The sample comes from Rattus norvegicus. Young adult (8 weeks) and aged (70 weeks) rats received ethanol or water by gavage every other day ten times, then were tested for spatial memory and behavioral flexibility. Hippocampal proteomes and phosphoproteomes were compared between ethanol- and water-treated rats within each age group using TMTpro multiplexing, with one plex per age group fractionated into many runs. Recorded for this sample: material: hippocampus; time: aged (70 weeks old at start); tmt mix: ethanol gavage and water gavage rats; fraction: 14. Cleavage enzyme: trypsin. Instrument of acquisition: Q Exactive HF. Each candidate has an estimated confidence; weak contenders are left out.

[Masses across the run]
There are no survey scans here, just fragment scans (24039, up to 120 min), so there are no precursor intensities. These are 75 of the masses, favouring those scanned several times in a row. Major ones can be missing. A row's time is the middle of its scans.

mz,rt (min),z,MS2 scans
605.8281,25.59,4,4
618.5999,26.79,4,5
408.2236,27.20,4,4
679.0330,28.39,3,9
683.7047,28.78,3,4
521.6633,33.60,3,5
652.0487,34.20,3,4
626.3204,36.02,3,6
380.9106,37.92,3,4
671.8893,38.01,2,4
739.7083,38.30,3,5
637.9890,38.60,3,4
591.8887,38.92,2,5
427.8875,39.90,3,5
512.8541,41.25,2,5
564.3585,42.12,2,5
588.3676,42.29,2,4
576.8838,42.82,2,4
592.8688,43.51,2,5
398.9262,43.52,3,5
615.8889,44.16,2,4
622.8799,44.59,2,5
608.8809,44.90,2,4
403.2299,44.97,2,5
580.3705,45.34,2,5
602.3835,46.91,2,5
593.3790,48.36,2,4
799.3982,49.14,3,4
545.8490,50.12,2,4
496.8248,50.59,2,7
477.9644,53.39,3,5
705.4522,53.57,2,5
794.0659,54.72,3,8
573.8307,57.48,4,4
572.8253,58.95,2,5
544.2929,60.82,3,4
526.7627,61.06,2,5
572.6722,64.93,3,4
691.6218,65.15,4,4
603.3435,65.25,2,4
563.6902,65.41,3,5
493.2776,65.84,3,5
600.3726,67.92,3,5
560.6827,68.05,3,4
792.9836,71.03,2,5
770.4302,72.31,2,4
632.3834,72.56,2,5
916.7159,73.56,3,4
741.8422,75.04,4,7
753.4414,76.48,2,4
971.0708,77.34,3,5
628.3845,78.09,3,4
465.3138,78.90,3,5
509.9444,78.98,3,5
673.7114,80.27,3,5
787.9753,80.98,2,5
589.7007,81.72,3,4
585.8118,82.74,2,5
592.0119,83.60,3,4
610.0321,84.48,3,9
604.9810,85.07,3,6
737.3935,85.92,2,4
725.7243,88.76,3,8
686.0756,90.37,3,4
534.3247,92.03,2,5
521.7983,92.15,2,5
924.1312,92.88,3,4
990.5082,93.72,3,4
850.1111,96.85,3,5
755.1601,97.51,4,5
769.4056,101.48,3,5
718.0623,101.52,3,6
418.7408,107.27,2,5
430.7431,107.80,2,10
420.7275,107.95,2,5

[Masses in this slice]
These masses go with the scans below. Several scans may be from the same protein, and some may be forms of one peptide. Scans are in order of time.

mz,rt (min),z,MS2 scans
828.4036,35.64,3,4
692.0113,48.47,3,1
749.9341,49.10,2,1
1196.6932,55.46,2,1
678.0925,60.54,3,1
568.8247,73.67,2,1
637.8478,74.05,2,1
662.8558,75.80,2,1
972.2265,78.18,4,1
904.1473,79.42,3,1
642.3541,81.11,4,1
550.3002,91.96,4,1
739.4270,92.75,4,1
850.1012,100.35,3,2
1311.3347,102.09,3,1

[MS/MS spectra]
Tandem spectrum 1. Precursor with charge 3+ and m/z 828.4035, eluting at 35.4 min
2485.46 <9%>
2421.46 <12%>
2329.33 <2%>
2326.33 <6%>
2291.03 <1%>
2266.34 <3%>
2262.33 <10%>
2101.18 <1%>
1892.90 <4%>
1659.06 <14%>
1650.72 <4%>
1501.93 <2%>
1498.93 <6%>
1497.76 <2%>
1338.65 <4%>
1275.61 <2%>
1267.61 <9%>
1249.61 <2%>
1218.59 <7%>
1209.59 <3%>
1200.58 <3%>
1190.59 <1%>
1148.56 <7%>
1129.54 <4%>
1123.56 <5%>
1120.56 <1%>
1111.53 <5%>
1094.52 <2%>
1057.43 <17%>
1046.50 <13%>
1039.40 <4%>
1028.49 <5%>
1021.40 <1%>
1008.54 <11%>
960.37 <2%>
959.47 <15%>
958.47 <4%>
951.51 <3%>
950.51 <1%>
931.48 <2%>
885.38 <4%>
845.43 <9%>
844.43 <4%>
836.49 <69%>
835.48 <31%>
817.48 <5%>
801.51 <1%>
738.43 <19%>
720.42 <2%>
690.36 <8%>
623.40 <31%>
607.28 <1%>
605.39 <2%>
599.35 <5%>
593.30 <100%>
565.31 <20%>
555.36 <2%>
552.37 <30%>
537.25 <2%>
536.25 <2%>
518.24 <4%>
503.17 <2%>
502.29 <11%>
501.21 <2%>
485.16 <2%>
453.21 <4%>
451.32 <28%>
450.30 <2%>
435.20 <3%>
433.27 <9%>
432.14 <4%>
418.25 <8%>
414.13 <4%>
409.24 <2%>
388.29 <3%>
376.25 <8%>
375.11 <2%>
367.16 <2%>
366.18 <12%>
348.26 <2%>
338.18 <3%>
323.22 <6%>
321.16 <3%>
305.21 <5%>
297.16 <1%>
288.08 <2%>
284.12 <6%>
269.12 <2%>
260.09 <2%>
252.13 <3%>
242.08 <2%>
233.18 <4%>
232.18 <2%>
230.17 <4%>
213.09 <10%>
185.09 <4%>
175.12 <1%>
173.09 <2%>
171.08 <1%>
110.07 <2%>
Annotation: [(451.32, "y1+"), (552.37, "y2+"), (623.40, "y3+"), (738.43, "y4+"), (835.48, "y5+"), (418.25, "y5++"), (950.51, "y6+"), (376.25, "b1+"), (433.27, "b2+"), (593.30, "b3+"), (690.36, "b4+"), (844.43, "b6+"), (605.39, "y3-H2O+"), (720.42, "y4-H2O+"), (817.48, "y5-H2O+"), (409.24, "y5-H2O++"), (1190.59, "y9-H2O+"), (348.26, "a1+"), (565.31, "a3+"), (173.09, "internal TA"), (185.09, "internal DP-CO"), (213.09, "internal DP"), (242.08, "internal GN(deam)S-H2O"), (252.13, "internal PPG"), (260.09, "internal GN(deam)S"), (284.12, "internal PDA"), (367.16, "internal PPGN(deam)"), (305.21, "whole tag")]
Match: (tmtpro)-AGC(cam)PPGN(deam)STAGSNGDPDATK(tmtpro), 95%
Protein: Tryptophan--tRNA ligase, cytoplasmic (Wars1, Q6P7B0)

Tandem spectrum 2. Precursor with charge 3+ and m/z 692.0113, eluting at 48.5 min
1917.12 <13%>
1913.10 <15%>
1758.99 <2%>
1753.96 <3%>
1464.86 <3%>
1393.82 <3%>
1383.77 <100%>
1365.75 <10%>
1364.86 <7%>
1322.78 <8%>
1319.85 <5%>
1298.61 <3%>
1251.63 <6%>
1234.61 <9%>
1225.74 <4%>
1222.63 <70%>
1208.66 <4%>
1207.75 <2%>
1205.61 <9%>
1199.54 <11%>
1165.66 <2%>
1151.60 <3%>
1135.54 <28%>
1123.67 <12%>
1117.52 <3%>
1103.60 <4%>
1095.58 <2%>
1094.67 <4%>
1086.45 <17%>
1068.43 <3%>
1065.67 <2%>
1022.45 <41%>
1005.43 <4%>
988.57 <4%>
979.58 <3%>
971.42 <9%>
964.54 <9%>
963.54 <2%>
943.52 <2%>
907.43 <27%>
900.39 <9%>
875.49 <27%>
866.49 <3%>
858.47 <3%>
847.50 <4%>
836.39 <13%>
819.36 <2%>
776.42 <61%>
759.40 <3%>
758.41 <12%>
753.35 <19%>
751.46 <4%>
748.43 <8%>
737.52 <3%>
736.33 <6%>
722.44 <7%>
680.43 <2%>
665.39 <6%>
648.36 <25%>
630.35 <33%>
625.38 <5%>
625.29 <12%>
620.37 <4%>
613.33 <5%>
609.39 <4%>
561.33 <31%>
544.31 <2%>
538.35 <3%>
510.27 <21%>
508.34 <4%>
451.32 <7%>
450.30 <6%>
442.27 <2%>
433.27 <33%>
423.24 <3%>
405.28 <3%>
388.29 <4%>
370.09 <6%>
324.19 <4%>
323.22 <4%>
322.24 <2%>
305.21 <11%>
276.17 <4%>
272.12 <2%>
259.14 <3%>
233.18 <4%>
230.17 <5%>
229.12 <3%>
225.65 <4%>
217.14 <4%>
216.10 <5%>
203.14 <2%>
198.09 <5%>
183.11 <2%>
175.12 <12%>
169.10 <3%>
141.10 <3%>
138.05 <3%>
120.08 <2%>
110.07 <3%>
Annotation: [(175.12, "y1+"), (276.17, "y2+"), (423.24, "y3+"), (510.27, "y4+"), (625.29, "y5+"), (753.35, "y6+"), (900.39, "y7+"), (971.42, "y8+"), (1086.45, "y9+"), (1199.54, "y10+"), (1298.61, "y11+"), (433.27, "b1+"), (561.33, "b2+"), (648.36, "b3+"), (776.42, "b4+"), (875.49, "b5+"), (988.57, "b6+"), (1103.60, "b7+"), (259.14, "y2-NH3+"), (736.33, "y6-NH3+"), (836.39, "y7-CH4SO+"), (907.43, "y8-CH4SO+"), (1022.45, "y9-CH4SO+"), (1068.43, "y9-H2O+"), (1135.54, "y10-CH4SO+"), (1234.61, "y11-CH4SO+"), (544.31, "b2-NH3+"), (630.35, "b3-H2O+"), (758.41, "b4-H2O+"), (759.40, "b4-NH3+"), (858.47, "b5-NH3+"), (405.28, "a1+"), (620.37, "a3+"), (748.43, "a4+"), (847.50, "a5+"), (120.08, "F immonium"), (305.21, "whole tag")]
Match: (tmtpro)-QQSQVLDAM(ox)QDSFTR, 99%
Protein: Clusterin (Clu, P05371)

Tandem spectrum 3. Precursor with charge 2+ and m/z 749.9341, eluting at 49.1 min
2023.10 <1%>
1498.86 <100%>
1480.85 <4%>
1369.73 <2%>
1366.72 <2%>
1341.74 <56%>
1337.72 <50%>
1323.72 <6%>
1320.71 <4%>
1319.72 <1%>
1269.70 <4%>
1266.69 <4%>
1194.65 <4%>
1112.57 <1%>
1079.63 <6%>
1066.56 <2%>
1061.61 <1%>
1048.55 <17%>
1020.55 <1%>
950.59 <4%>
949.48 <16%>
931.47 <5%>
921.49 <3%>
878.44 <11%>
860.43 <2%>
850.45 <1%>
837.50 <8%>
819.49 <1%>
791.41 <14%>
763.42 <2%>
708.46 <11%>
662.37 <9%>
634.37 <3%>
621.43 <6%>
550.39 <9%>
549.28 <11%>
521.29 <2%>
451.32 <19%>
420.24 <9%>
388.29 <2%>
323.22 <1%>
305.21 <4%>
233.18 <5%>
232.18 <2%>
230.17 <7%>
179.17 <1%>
Annotation: [(451.32, "y1+"), (550.39, "y2+"), (621.43, "y3+"), (708.46, "y4+"), (837.50, "y5+"), (950.59, "y6+"), (1079.63, "y7+"), (420.24, "b1+"), (549.28, "b2+"), (662.37, "b3+"), (791.41, "b4+"), (878.44, "b5+"), (949.48, "b6+"), (1048.55, "b7+"), (819.49, "y5-H2O+"), (1061.61, "y7-H2O+"), (860.43, "b5-H2O+"), (931.47, "b6-H2O+"), (521.29, "a2+"), (634.37, "a3+"), (763.42, "a4+"), (850.45, "a5+"), (921.49, "a6+"), (1020.55, "a7+"), (1498.86, "precursor+"), (305.21, "whole tag")]
Match: (tmtpro)-DEIESAVK(tmtpro), 99%
Protein: Tryptophan--tRNA ligase, cytoplasmic (Wars1, Q6P7B0)

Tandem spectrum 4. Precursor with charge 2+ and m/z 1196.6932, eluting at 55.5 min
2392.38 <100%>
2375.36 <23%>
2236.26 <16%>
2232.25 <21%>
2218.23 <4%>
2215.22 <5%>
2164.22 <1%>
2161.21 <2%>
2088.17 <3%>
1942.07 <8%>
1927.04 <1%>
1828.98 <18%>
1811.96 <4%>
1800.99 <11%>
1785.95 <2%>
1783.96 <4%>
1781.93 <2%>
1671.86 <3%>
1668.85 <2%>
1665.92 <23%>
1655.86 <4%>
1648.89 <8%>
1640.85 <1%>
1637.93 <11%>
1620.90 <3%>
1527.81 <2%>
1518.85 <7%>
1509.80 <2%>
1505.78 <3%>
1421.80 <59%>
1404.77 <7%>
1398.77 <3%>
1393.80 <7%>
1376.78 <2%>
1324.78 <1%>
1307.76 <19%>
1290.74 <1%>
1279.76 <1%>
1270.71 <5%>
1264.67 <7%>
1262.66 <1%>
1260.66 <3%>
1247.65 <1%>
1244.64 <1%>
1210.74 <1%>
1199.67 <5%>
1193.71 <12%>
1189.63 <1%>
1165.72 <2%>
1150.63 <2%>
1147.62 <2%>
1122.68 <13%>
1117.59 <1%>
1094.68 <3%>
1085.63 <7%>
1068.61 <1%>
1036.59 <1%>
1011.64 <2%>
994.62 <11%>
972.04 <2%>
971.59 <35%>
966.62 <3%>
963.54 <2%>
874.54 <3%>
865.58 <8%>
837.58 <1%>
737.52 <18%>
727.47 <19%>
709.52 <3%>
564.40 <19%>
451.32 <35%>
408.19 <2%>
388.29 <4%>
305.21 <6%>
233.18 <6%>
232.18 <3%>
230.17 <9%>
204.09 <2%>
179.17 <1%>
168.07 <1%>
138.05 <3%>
Annotation: [(451.32, "y1+"), (564.40, "y2+"), (727.47, "y3+"), (874.54, "y4+"), (971.59, "y5+"), (1085.63, "y6+"), (1199.67, "y7+"), (1270.71, "y8+"), (1398.77, "y9+"), (1527.81, "y10+"), (1655.86, "y11+"), (737.52, "b1+"), (865.58, "b2+"), (994.62, "b3+"), (1122.68, "b4+"), (1193.71, "b5+"), (1307.76, "b6+"), (1421.80, "b7+"), (1518.85, "b8+"), (1665.92, "b9+"), (1828.98, "b10+"), (1942.07, "b11+"), (1068.61, "y6-NH3+"), (1509.80, "y10-H2O+"), (1404.77, "b7-NH3+"), (1648.89, "b9-NH3+"), (1811.96, "b10-NH3+"), (709.52, "a1+"), (837.58, "a2+"), (966.62, "a3+"), (1094.68, "a4+"), (1165.72, "a5+"), (1279.76, "a6+"), (1393.80, "a7+"), (1637.93, "a9+"), (1800.99, "a10+"), (2392.38, "precursor+"), (408.19, "internal PFY"), (305.21, "whole tag")]
Match: (tmtpro)-K(tmtpro)QEQANNPFYIK(tmtpro), 99%
Protein: AP-3 complex subunit delta-1 (Ap3d1, F7F0K5)

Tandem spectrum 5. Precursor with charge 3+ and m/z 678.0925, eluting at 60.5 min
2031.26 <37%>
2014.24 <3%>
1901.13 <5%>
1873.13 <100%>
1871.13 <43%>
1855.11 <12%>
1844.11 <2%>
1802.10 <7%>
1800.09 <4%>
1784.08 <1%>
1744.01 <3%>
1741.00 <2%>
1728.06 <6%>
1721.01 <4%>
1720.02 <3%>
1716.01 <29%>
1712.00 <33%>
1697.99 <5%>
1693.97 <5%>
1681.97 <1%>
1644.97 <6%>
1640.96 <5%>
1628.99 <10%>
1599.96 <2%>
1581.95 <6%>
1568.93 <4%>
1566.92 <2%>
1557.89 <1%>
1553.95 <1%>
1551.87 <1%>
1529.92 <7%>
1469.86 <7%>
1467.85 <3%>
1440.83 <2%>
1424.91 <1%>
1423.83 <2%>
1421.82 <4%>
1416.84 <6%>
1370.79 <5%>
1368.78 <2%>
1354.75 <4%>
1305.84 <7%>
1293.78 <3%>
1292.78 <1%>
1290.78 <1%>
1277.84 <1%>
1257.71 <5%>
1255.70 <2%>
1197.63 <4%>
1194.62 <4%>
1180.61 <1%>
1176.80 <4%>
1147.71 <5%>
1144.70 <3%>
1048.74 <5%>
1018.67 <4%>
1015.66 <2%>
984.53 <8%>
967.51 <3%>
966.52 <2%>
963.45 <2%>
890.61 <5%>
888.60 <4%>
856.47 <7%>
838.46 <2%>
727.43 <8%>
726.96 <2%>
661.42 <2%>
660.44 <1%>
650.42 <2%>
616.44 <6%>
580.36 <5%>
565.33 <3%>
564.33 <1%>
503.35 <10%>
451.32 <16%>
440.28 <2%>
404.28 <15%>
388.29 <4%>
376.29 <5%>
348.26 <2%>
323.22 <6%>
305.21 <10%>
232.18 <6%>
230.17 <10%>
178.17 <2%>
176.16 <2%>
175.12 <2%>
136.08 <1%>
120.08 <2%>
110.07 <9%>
Annotation: [(451.32, "y1+"), (580.36, "y2+"), (727.43, "y3+"), (856.47, "y4+"), (984.53, "y5+"), (1416.84, "y6+"), (1529.92, "y7+"), (1628.99, "y8+"), (404.28, "b1+"), (503.35, "b2+"), (616.44, "b3+"), (1048.74, "b4+"), (1176.80, "b5+"), (1305.84, "b6+"), (726.96, "b7++"), (1581.95, "b8+"), (838.46, "y4-H2O+"), (966.52, "y5-H2O+"), (967.51, "y5-NH3+"), (376.29, "a1+"), (1277.84, "a6+"), (1553.95, "a8+"), (120.08, "F immonium"), (305.21, "whole tag")]
Match: (tmtpro)-VVLK(tmtpro)QEFEK(tmtpro), 99%
Protein: Early endosome antigen 1 (Eea1, A0A8I6AIN6)

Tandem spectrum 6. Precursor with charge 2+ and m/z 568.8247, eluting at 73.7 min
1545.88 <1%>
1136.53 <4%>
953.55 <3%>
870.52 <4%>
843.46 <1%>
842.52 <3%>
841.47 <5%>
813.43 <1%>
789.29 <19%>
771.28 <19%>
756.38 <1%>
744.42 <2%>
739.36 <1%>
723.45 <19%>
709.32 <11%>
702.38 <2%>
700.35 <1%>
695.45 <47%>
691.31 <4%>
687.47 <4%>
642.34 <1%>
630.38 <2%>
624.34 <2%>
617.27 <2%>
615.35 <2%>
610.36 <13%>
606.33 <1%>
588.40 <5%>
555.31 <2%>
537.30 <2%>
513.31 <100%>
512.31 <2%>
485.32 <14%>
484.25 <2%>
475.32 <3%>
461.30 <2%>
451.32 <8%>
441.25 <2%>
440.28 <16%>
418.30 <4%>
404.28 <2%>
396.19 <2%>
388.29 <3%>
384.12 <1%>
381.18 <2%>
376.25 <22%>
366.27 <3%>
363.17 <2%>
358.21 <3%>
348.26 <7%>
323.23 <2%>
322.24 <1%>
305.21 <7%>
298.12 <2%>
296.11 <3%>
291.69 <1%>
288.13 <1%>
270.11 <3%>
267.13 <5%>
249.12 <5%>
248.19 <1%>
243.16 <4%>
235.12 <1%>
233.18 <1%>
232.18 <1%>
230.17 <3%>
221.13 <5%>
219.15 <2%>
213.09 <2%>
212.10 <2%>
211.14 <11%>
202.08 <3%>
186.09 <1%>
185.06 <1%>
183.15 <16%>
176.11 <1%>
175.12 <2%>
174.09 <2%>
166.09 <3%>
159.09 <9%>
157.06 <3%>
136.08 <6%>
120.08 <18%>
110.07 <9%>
Annotation: [(166.09, "y1+"), (267.13, "y2+"), (624.34, "y5+"), (376.25, "b1+"), (513.31, "b2+"), (610.36, "b3+"), (723.45, "b4+"), (870.52, "b5+"), (249.12, "y2-H2O+"), (396.19, "y3-H2O+"), (606.33, "y5-H2O+"), (953.55, "b6-H2O+"), (348.26, "a1+"), (485.32, "a2+"), (695.45, "a4+"), (842.52, "a5+"), (183.15, "internal PL-CO"), (211.14, "internal PL"), (235.12, "internal HP"), (358.21, "internal PLF"), (110.07, "H immonium"), (120.08, "F immonium"), (305.21, "whole tag")]
Match: (tmtpro)-AHPLFTF, 98%
Protein: Glutathione peroxidase 1 (Gpx1, P04041)

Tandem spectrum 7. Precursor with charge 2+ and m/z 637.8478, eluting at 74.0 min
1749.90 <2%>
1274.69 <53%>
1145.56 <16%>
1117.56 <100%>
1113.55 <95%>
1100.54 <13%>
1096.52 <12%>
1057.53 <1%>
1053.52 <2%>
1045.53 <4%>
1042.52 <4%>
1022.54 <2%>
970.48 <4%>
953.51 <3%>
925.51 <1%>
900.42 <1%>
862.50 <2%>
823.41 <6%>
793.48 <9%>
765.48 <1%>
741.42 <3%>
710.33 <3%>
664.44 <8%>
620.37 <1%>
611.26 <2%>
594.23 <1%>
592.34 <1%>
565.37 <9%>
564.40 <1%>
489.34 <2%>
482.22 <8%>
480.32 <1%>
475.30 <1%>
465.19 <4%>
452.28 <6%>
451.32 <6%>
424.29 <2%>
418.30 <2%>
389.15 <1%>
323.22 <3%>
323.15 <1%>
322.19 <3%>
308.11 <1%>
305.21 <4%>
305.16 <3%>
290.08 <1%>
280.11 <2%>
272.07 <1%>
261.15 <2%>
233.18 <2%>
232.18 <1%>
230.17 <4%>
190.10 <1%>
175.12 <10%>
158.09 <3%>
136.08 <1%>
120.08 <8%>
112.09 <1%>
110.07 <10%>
Annotation: [(175.12, "y1+"), (322.19, "y2+"), (482.22, "y3+"), (611.26, "y4+"), (710.33, "y5+"), (823.41, "y6+"), (452.28, "b1+"), (565.37, "b2+"), (664.44, "b3+"), (793.48, "b4+"), (953.51, "b5+"), (158.09, "y1-NH3+"), (305.16, "y2-NH3+"), (465.19, "y3-NH3+"), (594.23, "y4-NH3+"), (424.29, "a1+"), (765.48, "a4+"), (925.51, "a5+"), (1274.69, "precursor+"), (112.09, "R-NH3 immonium"), (120.08, "F immonium"), (305.21, "whole tag")]
Match: (tmtpro)-FLVEC(cam)FR, 99%
Protein: Guanine nucleotide-binding protein subunit alpha-13 (Gna13, Q6Q7Y5)

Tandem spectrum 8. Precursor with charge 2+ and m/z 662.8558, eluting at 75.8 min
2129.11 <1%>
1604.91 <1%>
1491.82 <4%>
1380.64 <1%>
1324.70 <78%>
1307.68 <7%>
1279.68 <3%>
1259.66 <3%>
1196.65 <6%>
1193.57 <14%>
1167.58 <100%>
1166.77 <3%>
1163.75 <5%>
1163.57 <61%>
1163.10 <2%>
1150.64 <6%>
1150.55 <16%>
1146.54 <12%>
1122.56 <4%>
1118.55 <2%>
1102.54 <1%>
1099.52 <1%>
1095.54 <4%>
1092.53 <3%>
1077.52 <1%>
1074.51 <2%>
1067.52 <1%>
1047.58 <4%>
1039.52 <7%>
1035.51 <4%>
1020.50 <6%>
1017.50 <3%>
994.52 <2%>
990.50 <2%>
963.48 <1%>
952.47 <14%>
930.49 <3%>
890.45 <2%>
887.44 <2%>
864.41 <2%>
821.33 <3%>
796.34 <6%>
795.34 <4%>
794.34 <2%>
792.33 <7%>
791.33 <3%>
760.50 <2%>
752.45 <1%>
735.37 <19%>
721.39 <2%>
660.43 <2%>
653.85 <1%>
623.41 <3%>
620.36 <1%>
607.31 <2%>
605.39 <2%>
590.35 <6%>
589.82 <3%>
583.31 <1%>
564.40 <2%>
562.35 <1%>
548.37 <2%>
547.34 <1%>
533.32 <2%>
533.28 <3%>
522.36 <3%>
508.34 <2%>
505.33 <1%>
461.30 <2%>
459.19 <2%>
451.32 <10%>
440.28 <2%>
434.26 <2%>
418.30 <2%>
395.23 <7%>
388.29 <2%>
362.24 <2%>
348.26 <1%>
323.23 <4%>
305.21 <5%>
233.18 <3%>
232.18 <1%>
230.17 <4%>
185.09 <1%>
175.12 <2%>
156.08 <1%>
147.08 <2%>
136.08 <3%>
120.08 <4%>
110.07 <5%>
Annotation: [(147.08, "y1+"), (607.31, "y5+"), (735.37, "y7+"), (864.41, "y8+"), (963.48, "y9+"), (362.24, "b1+"), (461.30, "b2+"), (590.35, "b3+"), (952.47, "b7+"), (562.35, "a3+"), (653.85, "precursor-H2O++"), (1324.70, "precursor+"), (305.21, "whole tag")]
Match: (tmtpro)-GVEAGPDLLQ + a sodium ion in place of a proton (+21.982 Da) (site open), 40%
Protein: Heterogeneous nuclear ribonucleoprotein Q (Syncrip, A0A0G2K9J1), if the peptide is right

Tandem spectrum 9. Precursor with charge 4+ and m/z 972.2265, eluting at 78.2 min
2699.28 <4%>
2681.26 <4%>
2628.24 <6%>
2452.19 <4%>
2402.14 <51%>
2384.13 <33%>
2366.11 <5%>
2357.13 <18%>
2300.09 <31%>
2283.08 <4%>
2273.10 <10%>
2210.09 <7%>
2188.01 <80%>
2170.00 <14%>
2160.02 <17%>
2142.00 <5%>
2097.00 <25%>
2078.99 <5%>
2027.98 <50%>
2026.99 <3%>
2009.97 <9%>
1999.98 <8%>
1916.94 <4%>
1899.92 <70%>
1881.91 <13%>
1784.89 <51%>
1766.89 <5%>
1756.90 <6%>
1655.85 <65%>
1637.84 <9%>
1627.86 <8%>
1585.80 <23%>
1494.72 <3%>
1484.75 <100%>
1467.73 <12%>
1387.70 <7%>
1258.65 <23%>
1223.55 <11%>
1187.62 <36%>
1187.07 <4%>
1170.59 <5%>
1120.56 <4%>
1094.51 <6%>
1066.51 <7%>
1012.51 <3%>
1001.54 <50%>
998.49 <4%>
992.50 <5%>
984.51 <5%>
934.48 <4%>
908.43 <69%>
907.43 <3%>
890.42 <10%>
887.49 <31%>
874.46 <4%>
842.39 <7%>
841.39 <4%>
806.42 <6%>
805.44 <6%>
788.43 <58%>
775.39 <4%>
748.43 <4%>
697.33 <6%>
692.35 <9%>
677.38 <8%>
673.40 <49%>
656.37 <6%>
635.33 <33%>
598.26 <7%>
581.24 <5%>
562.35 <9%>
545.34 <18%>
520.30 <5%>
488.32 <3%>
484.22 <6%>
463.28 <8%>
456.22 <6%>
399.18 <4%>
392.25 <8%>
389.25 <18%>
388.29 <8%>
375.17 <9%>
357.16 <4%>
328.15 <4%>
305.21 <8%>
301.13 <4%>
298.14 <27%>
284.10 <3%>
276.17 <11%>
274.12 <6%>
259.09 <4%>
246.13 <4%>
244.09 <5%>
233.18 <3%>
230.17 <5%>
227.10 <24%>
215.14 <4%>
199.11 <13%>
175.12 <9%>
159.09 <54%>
Annotation: [(175.12, "y1+"), (276.17, "y2+"), (389.25, "y3+"), (488.32, "y4+"), (545.34, "y5+"), (673.40, "y6+"), (788.43, "y7+"), (887.49, "y8+"), (1001.54, "y9+"), (1187.62, "y10+"), (1258.65, "y11+"), (1387.70, "y12+"), (1484.75, "y13+"), (1585.80, "y14+"), (392.25, "b1+"), (463.28, "b2+"), (520.30, "b3+"), (635.33, "b4+"), (692.35, "b5+"), (908.43, "b7+"), (1094.51, "b8+"), (1223.55, "b9+"), (1655.85, "b10+"), (1784.89, "b11+"), (1899.92, "b12+"), (2027.98, "b13+"), (2188.01, "b14+"), (2402.14, "b16+"), (2628.24, "b18+"), (2699.28, "b19+"), (656.37, "y6-NH3+"), (984.51, "y9-NH3+"), (1170.59, "y10-NH3+"), (1467.73, "y13-NH3+"), (775.39, "b6-H2O+"), (890.42, "b7-H2O+"), (1637.84, "b10-H2O+"), (1766.89, "b11-H2O+"), (1881.91, "b12-H2O+"), (2009.97, "b13-H2O+"), (2170.00, "b14-H2O+"), (2283.08, "b15-H2O+"), (2384.13, "b16-H2O+"), (2681.26, "b19-H2O+"), (1066.51, "a8+"), (1627.86, "a10+"), (1756.90, "a11+"), (1999.98, "a13+"), (2160.02, "a14+"), (199.11, "internal TP"), (215.14, "internal LT"), (227.10, "internal PE"), (244.09, "internal DQ"), (246.13, "internal C(cam)L-CO"), (274.12, "internal C(cam)L"), (298.14, "internal PEA"), (301.13, "internal WN"), (328.15, "internal TPE"), (357.16, "internal C(cam)LT-H2O"), (375.17, "internal C(cam)LT"), (399.18, "internal TPEA"), (484.22, "internal PEAW"), (562.35, "internal EK(tmtpro)"), (598.26, "internal PEAWN"), (677.38, "internal K(tmtpro)ED"), (697.33, "internal PEAWNV"), (748.43, "internal WEK(tmtpro)"), (805.44, "internal K(tmtpro)EDQ"), (806.42, "internal EK(tmtpro)ED"), (159.09, "W immonium"), (305.21, "whole tag")]
Match: (tmtpro)-SAGDGTDWEK(tmtpro)EDQC(cam)LTPEAWNVDQGVITR, 99%
Protein: Striatin (Strn, A0A8I6AG38)

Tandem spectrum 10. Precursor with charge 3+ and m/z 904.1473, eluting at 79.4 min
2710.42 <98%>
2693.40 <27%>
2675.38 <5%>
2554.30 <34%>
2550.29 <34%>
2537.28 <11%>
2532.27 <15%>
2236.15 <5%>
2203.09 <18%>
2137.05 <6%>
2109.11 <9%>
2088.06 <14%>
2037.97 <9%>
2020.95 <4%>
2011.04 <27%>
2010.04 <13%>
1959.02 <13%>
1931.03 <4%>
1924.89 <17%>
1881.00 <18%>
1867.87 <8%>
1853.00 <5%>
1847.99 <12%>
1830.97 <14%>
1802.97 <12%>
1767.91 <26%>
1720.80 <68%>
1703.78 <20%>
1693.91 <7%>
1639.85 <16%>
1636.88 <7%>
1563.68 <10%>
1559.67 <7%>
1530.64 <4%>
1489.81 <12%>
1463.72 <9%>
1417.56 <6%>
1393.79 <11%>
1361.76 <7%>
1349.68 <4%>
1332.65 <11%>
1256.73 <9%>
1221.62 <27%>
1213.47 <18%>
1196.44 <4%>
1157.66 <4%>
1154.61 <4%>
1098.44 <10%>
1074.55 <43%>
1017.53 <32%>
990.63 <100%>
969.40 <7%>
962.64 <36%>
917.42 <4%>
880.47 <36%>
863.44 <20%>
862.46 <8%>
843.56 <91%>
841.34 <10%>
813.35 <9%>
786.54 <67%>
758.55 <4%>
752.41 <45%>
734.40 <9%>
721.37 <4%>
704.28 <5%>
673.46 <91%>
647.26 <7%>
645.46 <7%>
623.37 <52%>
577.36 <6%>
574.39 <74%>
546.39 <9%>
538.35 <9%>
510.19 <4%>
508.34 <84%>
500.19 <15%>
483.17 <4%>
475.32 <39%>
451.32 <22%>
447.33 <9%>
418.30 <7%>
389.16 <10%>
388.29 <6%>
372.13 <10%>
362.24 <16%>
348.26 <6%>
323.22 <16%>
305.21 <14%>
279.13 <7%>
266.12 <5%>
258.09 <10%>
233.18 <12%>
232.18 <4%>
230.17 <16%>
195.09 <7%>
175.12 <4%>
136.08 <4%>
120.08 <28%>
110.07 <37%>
Annotation: [(451.32, "y1+"), (508.34, "y2+"), (623.37, "y3+"), (752.41, "y4+"), (880.47, "y5+"), (1017.53, "y6+"), (1074.55, "y7+"), (1221.62, "y8+"), (1349.68, "y9+"), (1463.72, "y10+"), (1720.80, "y12+"), (1867.87, "y13+"), (1924.89, "y14+"), (2037.97, "y15+"), (2137.05, "y16+"), (362.24, "b1+"), (475.32, "b2+"), (574.39, "b3+"), (673.46, "b4+"), (786.54, "b5+"), (843.56, "b6+"), (990.63, "b7+"), (1361.76, "b10+"), (1489.81, "b11+"), (1636.88, "b12+"), (1693.91, "b13+"), (1830.97, "b14+"), (1959.02, "b15+"), (2088.06, "b16+"), (2203.09, "b17+"), (734.40, "y4-H2O+"), (862.46, "y5-H2O+"), (863.44, "y5-NH3+"), (1332.65, "y9-NH3+"), (1703.78, "y12-NH3+"), (2020.95, "y15-NH3+"), (447.33, "a2+"), (546.39, "a3+"), (645.46, "a4+"), (758.55, "a5+"), (962.64, "a7+"), (1802.97, "a14+"), (1931.03, "a15+"), (2710.42, "precursor+"), (195.09, "internal GH"), (258.09, "internal PC(cam)"), (266.12, "internal HQ"), (372.13, "internal PC(cam)N"), (500.19, "internal PC(cam)NQ"), (510.19, "internal HQEN(deam)"), (647.26, "internal PC(cam)NQF"), (704.28, "internal PC(cam)NQFG"), (110.07, "H immonium"), (120.08, "F immonium"), (305.21, "whole tag")]
Match: (tmtpro)-GLVVLGFPC(cam)NQFGHQEN(deam)GK(tmtpro), 99%
Protein: Glutathione peroxidase 1 (Gpx1, P04041)

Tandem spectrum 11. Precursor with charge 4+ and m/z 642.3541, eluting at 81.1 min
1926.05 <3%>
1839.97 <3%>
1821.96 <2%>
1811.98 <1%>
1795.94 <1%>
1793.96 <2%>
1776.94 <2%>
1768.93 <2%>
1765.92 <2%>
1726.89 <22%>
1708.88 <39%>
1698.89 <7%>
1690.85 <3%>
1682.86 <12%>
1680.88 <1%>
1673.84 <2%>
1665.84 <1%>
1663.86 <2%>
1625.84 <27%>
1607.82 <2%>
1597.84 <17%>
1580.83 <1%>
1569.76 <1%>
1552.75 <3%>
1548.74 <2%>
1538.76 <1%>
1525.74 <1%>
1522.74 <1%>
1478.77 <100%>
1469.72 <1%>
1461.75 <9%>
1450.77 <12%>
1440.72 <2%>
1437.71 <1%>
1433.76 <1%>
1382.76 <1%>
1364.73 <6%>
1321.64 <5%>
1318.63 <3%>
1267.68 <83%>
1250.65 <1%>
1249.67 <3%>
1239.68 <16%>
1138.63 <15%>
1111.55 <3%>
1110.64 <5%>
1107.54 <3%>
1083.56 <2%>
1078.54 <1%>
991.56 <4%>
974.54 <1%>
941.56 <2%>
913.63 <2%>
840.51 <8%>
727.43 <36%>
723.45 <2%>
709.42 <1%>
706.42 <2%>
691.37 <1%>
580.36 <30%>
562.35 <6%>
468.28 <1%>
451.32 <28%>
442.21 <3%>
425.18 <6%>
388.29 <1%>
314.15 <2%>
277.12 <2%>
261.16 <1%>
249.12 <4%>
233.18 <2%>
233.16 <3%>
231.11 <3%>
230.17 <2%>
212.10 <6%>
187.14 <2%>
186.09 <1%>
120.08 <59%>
Annotation: [(451.32, "y1+"), (580.36, "y2+"), (727.43, "y3+"), (840.51, "y4+"), (941.56, "y5+"), (468.28, "b1+"), (723.45, "b3+"), (991.56, "b7+"), (1138.63, "b8+"), (1267.68, "b9+"), (1364.73, "b10+"), (1478.77, "b11+"), (1625.84, "b12+"), (1726.89, "b13+"), (1839.97, "b14+"), (562.35, "y2-H2O+"), (709.42, "y3-H2O+"), (706.42, "b3-NH3+"), (974.54, "b7-NH3+"), (1249.67, "b9-H2O+"), (1250.65, "b9-NH3+"), (1461.75, "b11-NH3+"), (1607.82, "b12-H2O+"), (1708.88, "b13-H2O+"), (1821.96, "b14-H2O+"), (1110.64, "a8+"), (1239.68, "a9+"), (1450.77, "a11+"), (1597.84, "a12+"), (1698.89, "a13+"), (1811.98, "a14+"), (212.10, "internal PN"), (231.11, "internal FT-H2O"), (233.16, "internal LF-CO"), (249.12, "internal FT"), (261.16, "internal LF"), (277.12, "internal FE"), (120.08, "F immonium")]
Match: (tmtpro)-YVRPGGGFEPNFTLFEK(tmtpro), 99%
Protein: Glutathione peroxidase 1 (Gpx1, P04041)

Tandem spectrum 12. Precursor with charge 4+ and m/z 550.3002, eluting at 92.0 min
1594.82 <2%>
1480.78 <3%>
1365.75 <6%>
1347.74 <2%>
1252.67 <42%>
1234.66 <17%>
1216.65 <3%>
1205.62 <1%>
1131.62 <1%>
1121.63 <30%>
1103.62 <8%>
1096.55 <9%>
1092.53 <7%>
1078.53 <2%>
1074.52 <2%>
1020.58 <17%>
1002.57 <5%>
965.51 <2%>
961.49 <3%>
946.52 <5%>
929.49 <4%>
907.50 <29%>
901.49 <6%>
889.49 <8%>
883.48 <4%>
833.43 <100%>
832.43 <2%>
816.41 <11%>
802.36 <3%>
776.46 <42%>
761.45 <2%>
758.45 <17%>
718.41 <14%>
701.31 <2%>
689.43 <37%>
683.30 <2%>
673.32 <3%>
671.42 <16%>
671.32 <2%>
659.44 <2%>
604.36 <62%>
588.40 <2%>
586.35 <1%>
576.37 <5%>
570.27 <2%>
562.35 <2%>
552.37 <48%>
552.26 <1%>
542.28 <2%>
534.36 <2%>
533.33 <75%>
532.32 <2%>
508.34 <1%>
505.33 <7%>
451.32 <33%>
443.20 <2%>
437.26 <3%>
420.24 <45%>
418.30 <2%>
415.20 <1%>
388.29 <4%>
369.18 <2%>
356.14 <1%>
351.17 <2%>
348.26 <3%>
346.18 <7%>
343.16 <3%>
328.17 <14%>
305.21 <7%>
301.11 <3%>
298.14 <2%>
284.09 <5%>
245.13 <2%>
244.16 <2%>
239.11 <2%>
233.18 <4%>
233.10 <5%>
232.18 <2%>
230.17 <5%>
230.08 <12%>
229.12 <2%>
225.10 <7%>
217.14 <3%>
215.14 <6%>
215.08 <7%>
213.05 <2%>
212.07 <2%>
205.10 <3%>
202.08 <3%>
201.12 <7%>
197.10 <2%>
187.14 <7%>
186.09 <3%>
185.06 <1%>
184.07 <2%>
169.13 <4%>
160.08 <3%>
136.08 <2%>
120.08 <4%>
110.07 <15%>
Annotation: [(451.32, "y1+"), (552.37, "y2+"), (689.43, "y3+"), (776.46, "y4+"), (907.50, "y5+"), (1020.58, "y6+"), (1121.63, "y7+"), (1252.67, "y8+"), (1365.75, "y9+"), (1480.78, "y10+"), (1594.82, "y11+"), (420.24, "b1+"), (533.33, "b2+"), (604.36, "b3+"), (718.41, "b4+"), (833.43, "b5+"), (946.52, "b6+"), (534.36, "y2-H2O+"), (671.42, "y3-H2O+"), (758.45, "y4-H2O+"), (889.49, "y5-H2O+"), (1002.57, "y6-H2O+"), (1103.62, "y7-H2O+"), (1234.66, "y8-H2O+"), (1347.74, "y9-H2O+"), (586.35, "b3-H2O+"), (816.41, "b5-NH3+"), (929.49, "b6-NH3+"), (505.33, "a2+"), (576.37, "a3+"), (186.09, "internal AN"), (187.14, "internal TL-CO"), (197.10, "internal SH-CO"), (201.12, "internal DI-CO"), (202.08, "internal ND-CO"), (205.10, "internal MT-CO"), (215.08, "internal MT-H2O"), (215.14, "internal TL"), (217.14, "internal IM-CO"), (225.10, "internal SH"), (229.12, "internal DI"), (230.08, "internal ND"), (233.10, "internal MT"), (239.11, "internal HT"), (245.13, "internal IM"), (301.11, "internal AND"), (328.17, "internal IMT-H2O"), (343.16, "internal NDI"), (346.18, "internal IMT"), (356.14, "internal MSH"), (110.07, "H immonium"), (305.21, "whole tag")]
Match: (tmtpro)-DLANDIMTLMSHTK(tmtpro), 99%
Protein: AP-3 complex subunit delta-1 (Ap3d1, F7F0K5)

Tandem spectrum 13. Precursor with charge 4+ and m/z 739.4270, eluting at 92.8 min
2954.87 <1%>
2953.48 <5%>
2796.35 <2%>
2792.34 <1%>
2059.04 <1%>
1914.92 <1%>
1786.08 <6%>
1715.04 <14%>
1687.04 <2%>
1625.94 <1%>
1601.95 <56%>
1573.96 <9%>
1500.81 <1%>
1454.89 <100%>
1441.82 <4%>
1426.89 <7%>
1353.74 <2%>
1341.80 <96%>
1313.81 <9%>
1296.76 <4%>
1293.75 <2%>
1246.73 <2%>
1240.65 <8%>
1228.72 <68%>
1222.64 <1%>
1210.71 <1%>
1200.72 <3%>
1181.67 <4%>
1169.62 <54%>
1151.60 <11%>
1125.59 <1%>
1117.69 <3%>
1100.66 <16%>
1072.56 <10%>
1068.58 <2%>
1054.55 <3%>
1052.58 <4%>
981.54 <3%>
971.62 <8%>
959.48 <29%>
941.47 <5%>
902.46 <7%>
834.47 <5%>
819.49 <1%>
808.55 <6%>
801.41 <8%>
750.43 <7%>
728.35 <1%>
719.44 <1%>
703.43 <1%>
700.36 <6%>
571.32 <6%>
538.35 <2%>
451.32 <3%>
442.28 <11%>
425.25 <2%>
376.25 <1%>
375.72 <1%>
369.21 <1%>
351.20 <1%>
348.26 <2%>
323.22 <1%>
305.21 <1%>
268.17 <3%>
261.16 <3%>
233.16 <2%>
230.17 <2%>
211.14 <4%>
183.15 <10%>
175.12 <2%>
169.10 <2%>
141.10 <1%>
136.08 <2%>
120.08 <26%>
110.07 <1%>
Annotation: [(175.12, "y1+"), (442.28, "y4+"), (571.32, "y5+"), (700.36, "y6+"), (801.41, "y7+"), (902.46, "y8+"), (959.48, "y9+"), (1072.56, "y10+"), (1169.62, "y11+"), (1240.65, "y12+"), (1353.74, "y13+"), (1500.81, "y14+"), (376.25, "b1+"), (808.55, "b2+"), (971.62, "b3+"), (1100.66, "b4+"), (1228.72, "b5+"), (1341.80, "b6+"), (1454.89, "b7+"), (1601.95, "b8+"), (1715.04, "b9+"), (1786.08, "b10+"), (425.25, "y4-NH3+"), (941.47, "y9-H2O+"), (1054.55, "y10-H2O+"), (1151.60, "y11-H2O+"), (1222.64, "y12-H2O+"), (1210.71, "b5-H2O+"), (719.44, "b7-NH3++"), (348.26, "a1+"), (1200.72, "a5+"), (1313.81, "a6+"), (1426.89, "a7+"), (1573.96, "a8+"), (1687.04, "a9+"), (141.10, "internal AP-CO"), (169.10, "internal AP"), (183.15, "internal PL-CO"), (211.14, "internal PL"), (233.16, "internal LF-CO"), (261.16, "internal LF"), (268.17, "internal PLG"), (369.21, "internal PLGT"), (120.08, "F immonium"), (136.08, "Y immonium"), (305.21, "whole tag")]
Match: (tmtpro)-AK(tmtpro)YEQLLFLAPLGTTEEPLGR, 99%
Protein: Arf-GAP with GTPase, ANK repeat and PH domain-containing protein 2 (Agap2, Q8CGU4)

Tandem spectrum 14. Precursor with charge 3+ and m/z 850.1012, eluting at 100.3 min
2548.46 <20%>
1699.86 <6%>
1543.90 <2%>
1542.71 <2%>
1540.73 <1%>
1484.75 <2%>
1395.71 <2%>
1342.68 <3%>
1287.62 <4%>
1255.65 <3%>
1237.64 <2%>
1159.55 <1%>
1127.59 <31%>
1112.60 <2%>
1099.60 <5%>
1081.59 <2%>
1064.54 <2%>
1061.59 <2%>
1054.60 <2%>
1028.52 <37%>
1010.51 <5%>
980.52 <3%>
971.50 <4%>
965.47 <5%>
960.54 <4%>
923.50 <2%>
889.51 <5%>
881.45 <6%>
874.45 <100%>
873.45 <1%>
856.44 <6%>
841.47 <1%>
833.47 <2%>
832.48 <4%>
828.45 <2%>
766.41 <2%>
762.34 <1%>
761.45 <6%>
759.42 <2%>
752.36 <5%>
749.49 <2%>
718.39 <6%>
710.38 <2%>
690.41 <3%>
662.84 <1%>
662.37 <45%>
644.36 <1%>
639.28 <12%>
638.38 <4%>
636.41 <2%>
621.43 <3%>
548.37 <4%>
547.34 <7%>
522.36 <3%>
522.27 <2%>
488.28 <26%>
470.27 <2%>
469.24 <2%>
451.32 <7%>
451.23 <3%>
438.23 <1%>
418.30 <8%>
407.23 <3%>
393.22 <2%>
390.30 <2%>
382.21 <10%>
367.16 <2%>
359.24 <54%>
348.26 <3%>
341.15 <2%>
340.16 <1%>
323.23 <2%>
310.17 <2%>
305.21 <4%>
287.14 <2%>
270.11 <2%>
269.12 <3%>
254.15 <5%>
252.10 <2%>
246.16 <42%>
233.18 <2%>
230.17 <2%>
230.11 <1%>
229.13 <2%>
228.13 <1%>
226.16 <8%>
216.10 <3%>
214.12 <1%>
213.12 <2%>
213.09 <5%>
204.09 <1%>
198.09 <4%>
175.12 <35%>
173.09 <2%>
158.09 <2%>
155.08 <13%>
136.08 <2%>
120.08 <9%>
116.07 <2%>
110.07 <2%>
Annotation: [(175.12, "y1+"), (246.16, "y2+"), (359.24, "y3+"), (488.28, "y4+"), (639.28, "y5+"), (752.36, "y6+"), (965.47, "y8+"), (1064.54, "y9+"), (418.30, "b1+"), (547.34, "b2+"), (662.37, "b3+"), (759.42, "b4+"), (874.45, "b5+"), (971.50, "b6+"), (1028.52, "b7+"), (1127.59, "b8+"), (1255.65, "b9+"), (1342.68, "b10+"), (1484.75, "b12+"), (158.09, "y1-NH3+"), (229.13, "y2-NH3+"), (470.27, "y4-H2O+"), (644.36, "b3-H2O+"), (856.44, "b5-H2O+"), (1010.51, "b7-H2O+"), (1237.64, "b9-H2O+"), (1395.71, "b11-H2O+"), (390.30, "a1+"), (1099.60, "a8+"), (155.08, "internal PG"), (198.09, "internal QS-H2O"), (213.09, "internal DP"), (214.12, "internal VN"), (216.10, "internal QS"), (228.13, "internal VQ"), (230.11, "internal SAA"), (254.15, "internal PGV"), (269.12, "internal QSA-H2O"), (270.11, "internal DPG"), (287.14, "internal QSA"), (367.16, "internal PDPG"), (382.21, "internal PGVQ"), (469.24, "internal PGVQS"), (305.21, "whole tag")]
Match: (tmtpro)-LEDPDPGVQSAAVNVIC(triox)ELAR, 90%
Protein: AP-3 complex subunit delta-1 (Ap3d1, F7F0K5)

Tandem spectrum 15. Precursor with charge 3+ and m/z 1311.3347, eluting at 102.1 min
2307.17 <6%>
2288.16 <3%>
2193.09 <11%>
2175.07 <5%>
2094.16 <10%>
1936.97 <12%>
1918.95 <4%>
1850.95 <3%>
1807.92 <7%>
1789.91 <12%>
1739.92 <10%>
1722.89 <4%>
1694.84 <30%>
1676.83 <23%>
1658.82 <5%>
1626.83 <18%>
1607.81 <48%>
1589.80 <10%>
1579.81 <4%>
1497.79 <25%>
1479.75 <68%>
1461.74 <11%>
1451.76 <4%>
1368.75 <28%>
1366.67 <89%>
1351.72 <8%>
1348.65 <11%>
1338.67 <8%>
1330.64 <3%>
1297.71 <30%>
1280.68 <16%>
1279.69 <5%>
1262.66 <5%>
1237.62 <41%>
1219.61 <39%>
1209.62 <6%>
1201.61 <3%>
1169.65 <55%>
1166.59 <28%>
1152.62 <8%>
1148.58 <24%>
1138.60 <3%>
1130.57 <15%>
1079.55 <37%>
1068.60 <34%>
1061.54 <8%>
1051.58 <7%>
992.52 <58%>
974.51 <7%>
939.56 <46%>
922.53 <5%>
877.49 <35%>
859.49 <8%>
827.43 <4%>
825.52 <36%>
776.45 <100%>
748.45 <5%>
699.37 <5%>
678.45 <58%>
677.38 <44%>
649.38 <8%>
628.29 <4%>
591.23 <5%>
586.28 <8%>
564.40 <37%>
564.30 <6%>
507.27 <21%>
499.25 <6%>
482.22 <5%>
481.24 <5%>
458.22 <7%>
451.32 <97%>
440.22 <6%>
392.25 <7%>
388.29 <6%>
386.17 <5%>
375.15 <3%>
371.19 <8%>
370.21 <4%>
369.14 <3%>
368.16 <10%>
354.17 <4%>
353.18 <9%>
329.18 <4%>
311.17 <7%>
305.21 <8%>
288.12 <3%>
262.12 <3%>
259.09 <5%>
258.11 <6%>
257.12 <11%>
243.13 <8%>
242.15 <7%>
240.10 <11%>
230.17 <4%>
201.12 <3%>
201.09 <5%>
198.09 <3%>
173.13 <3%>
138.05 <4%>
Annotation: [(451.32, "y1+"), (564.40, "y2+"), (678.45, "y3+"), (825.52, "y4+"), (939.56, "y5+"), (1068.60, "y6+"), (1169.65, "y7+"), (1297.71, "y8+"), (1368.75, "y9+"), (1497.79, "y10+"), (1626.83, "y11+"), (1739.92, "y12+"), (392.25, "b1+"), (507.27, "b2+"), (564.30, "b3+"), (677.38, "b4+"), (776.45, "b5+"), (877.49, "b6+"), (992.52, "b7+"), (1079.55, "b8+"), (1166.59, "b9+"), (1237.62, "b10+"), (1366.67, "b11+"), (1479.75, "b12+"), (1607.81, "b13+"), (1694.84, "b14+"), (1807.92, "b15+"), (1936.97, "b16+"), (2193.09, "b18+"), (922.53, "y5-NH3+"), (1051.58, "y6-NH3+"), (1152.62, "y7-NH3+"), (1279.69, "y8-H2O+"), (1280.68, "y8-NH3+"), (1351.72, "y9-NH3+"), (1722.89, "y12-NH3+"), (1850.95, "y13-NH3+"), (2307.17, "y17-H2O+"), (859.49, "b6-H2O+"), (974.51, "b7-H2O+"), (1061.54, "b8-H2O+"), (1148.58, "b9-H2O+"), (1219.61, "b10-H2O+"), (1348.65, "b11-H2O+"), (1461.74, "b12-H2O+"), (1589.80, "b13-H2O+"), (1676.83, "b14-H2O+"), (1789.91, "b15-H2O+"), (1918.95, "b16-H2O+"), (2175.07, "b18-H2O+"), (2288.16, "b19-H2O+"), (649.38, "a4+"), (748.45, "a5+"), (1209.62, "a10+"), (1338.67, "a11+"), (1451.76, "a12+"), (1579.81, "a13+"), (173.13, "internal VT-CO"), (201.09, "internal AE"), (201.12, "internal VT"), (240.10, "internal EQ-H2O"), (242.15, "internal LQ"), (243.13, "internal EL"), (257.12, "internal QQ"), (258.11, "internal EQ"), (259.09, "internal EE"), (262.12, "internal NF"), (288.12, "internal SAE"), (311.17, "internal LQS-H2O"), (329.18, "internal LQS"), (353.18, "internal ELQ-H2O"), (368.16, "internal EQQ-H2O"), (370.21, "internal QQL"), (371.19, "internal ELQ"), (375.15, "internal SSAE"), (386.17, "internal EQQ"), (458.22, "internal ELQS"), (499.25, "internal LEQQ"), (305.21, "whole tag")]
Match: (tmtpro)-SDGLVTDSSAELQSLEQQLEEAQTENFNIK(tmtpro), 99%
Protein: Early endosome antigen 1 (Eea1, A0A8I6AIN6)

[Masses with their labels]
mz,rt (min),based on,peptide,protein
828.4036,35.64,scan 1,(tmtpro)-AGC(cam)PPGN(deam)STAGSNGDPDATK(tmtpro),Wars1
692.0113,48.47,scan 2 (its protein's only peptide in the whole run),(tmtpro)-QQSQVLDAM(ox)QDSFTR,Clu (rests on one peptide)
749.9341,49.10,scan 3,(tmtpro)-DEIESAVK(tmtpro),Wars1
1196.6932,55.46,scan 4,(tmtpro)-K(tmtpro)QEQANNPFYIK(tmtpro),Ap3d1
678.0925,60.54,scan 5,(tmtpro)-VVLK(tmtpro)QEFEK(tmtpro),Eea1
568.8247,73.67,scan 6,(tmtpro)-AHPLFTF,Gpx1
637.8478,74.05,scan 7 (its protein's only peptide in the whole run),(tmtpro)-FLVEC(cam)FR,Gna13 (rests on one peptide)
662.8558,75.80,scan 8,"(tmtpro)-GVEAGPDLLQ plus a sodium ion in place of a proton (+21.982 Da), site not determined (only a guess)","Syncrip, if the peptide is right"
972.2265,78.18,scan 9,(tmtpro)-SAGDGTDWEK(tmtpro)EDQC(cam)LTPEAWNVDQGVITR,Strn
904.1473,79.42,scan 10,(tmtpro)-GLVVLGFPC(cam)NQFGHQEN(deam)GK(tmtpro),Gpx1
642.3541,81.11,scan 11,(tmtpro)-YVRPGGGFEPNFTLFEK(tmtpro),Gpx1
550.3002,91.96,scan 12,(tmtpro)-DLANDIMTLMSHTK(tmtpro),Ap3d1
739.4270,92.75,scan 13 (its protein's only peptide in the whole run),(tmtpro)-AK(tmtpro)YEQLLFLAPLGTTEEPLGR,Agap2 (rests on one peptide)
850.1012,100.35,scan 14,(tmtpro)-LEDPDPGVQSAAVNVIC(triox)ELAR,Ap3d1
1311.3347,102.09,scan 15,(tmtpro)-SDGLVTDSSAELQSLEQQLEEAQTENFNIK(tmtpro),Eea1

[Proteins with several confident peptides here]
- Scans 1 and 3: 2 peptides of Tryptophan--tRNA ligase, cytoplasmic (Wars1, Q6P7B0). These scans cover residues 38-45 and 64-83 of its 481 residues.
- Scans 4, 12 and 14: 3 peptides of AP-3 complex subunit delta-1 (Ap3d1, F7F0K5). These scans cover residues 146-159, 192-212 and 673-684 of its 1204 residues.
- Scans 5 and 15: 2 peptides of Early endosome antigen 1 (Eea1, A0A8I6AIN6). These scans cover residues 273-302 and 957-965 of its 1558 residues.
- Scans 6, 10 and 11: 3 peptides of Glutathione peroxidase 1 (Gpx1, P04041). These scans cover residues 68-86, 96-112 and 120-126 of its 201 residues.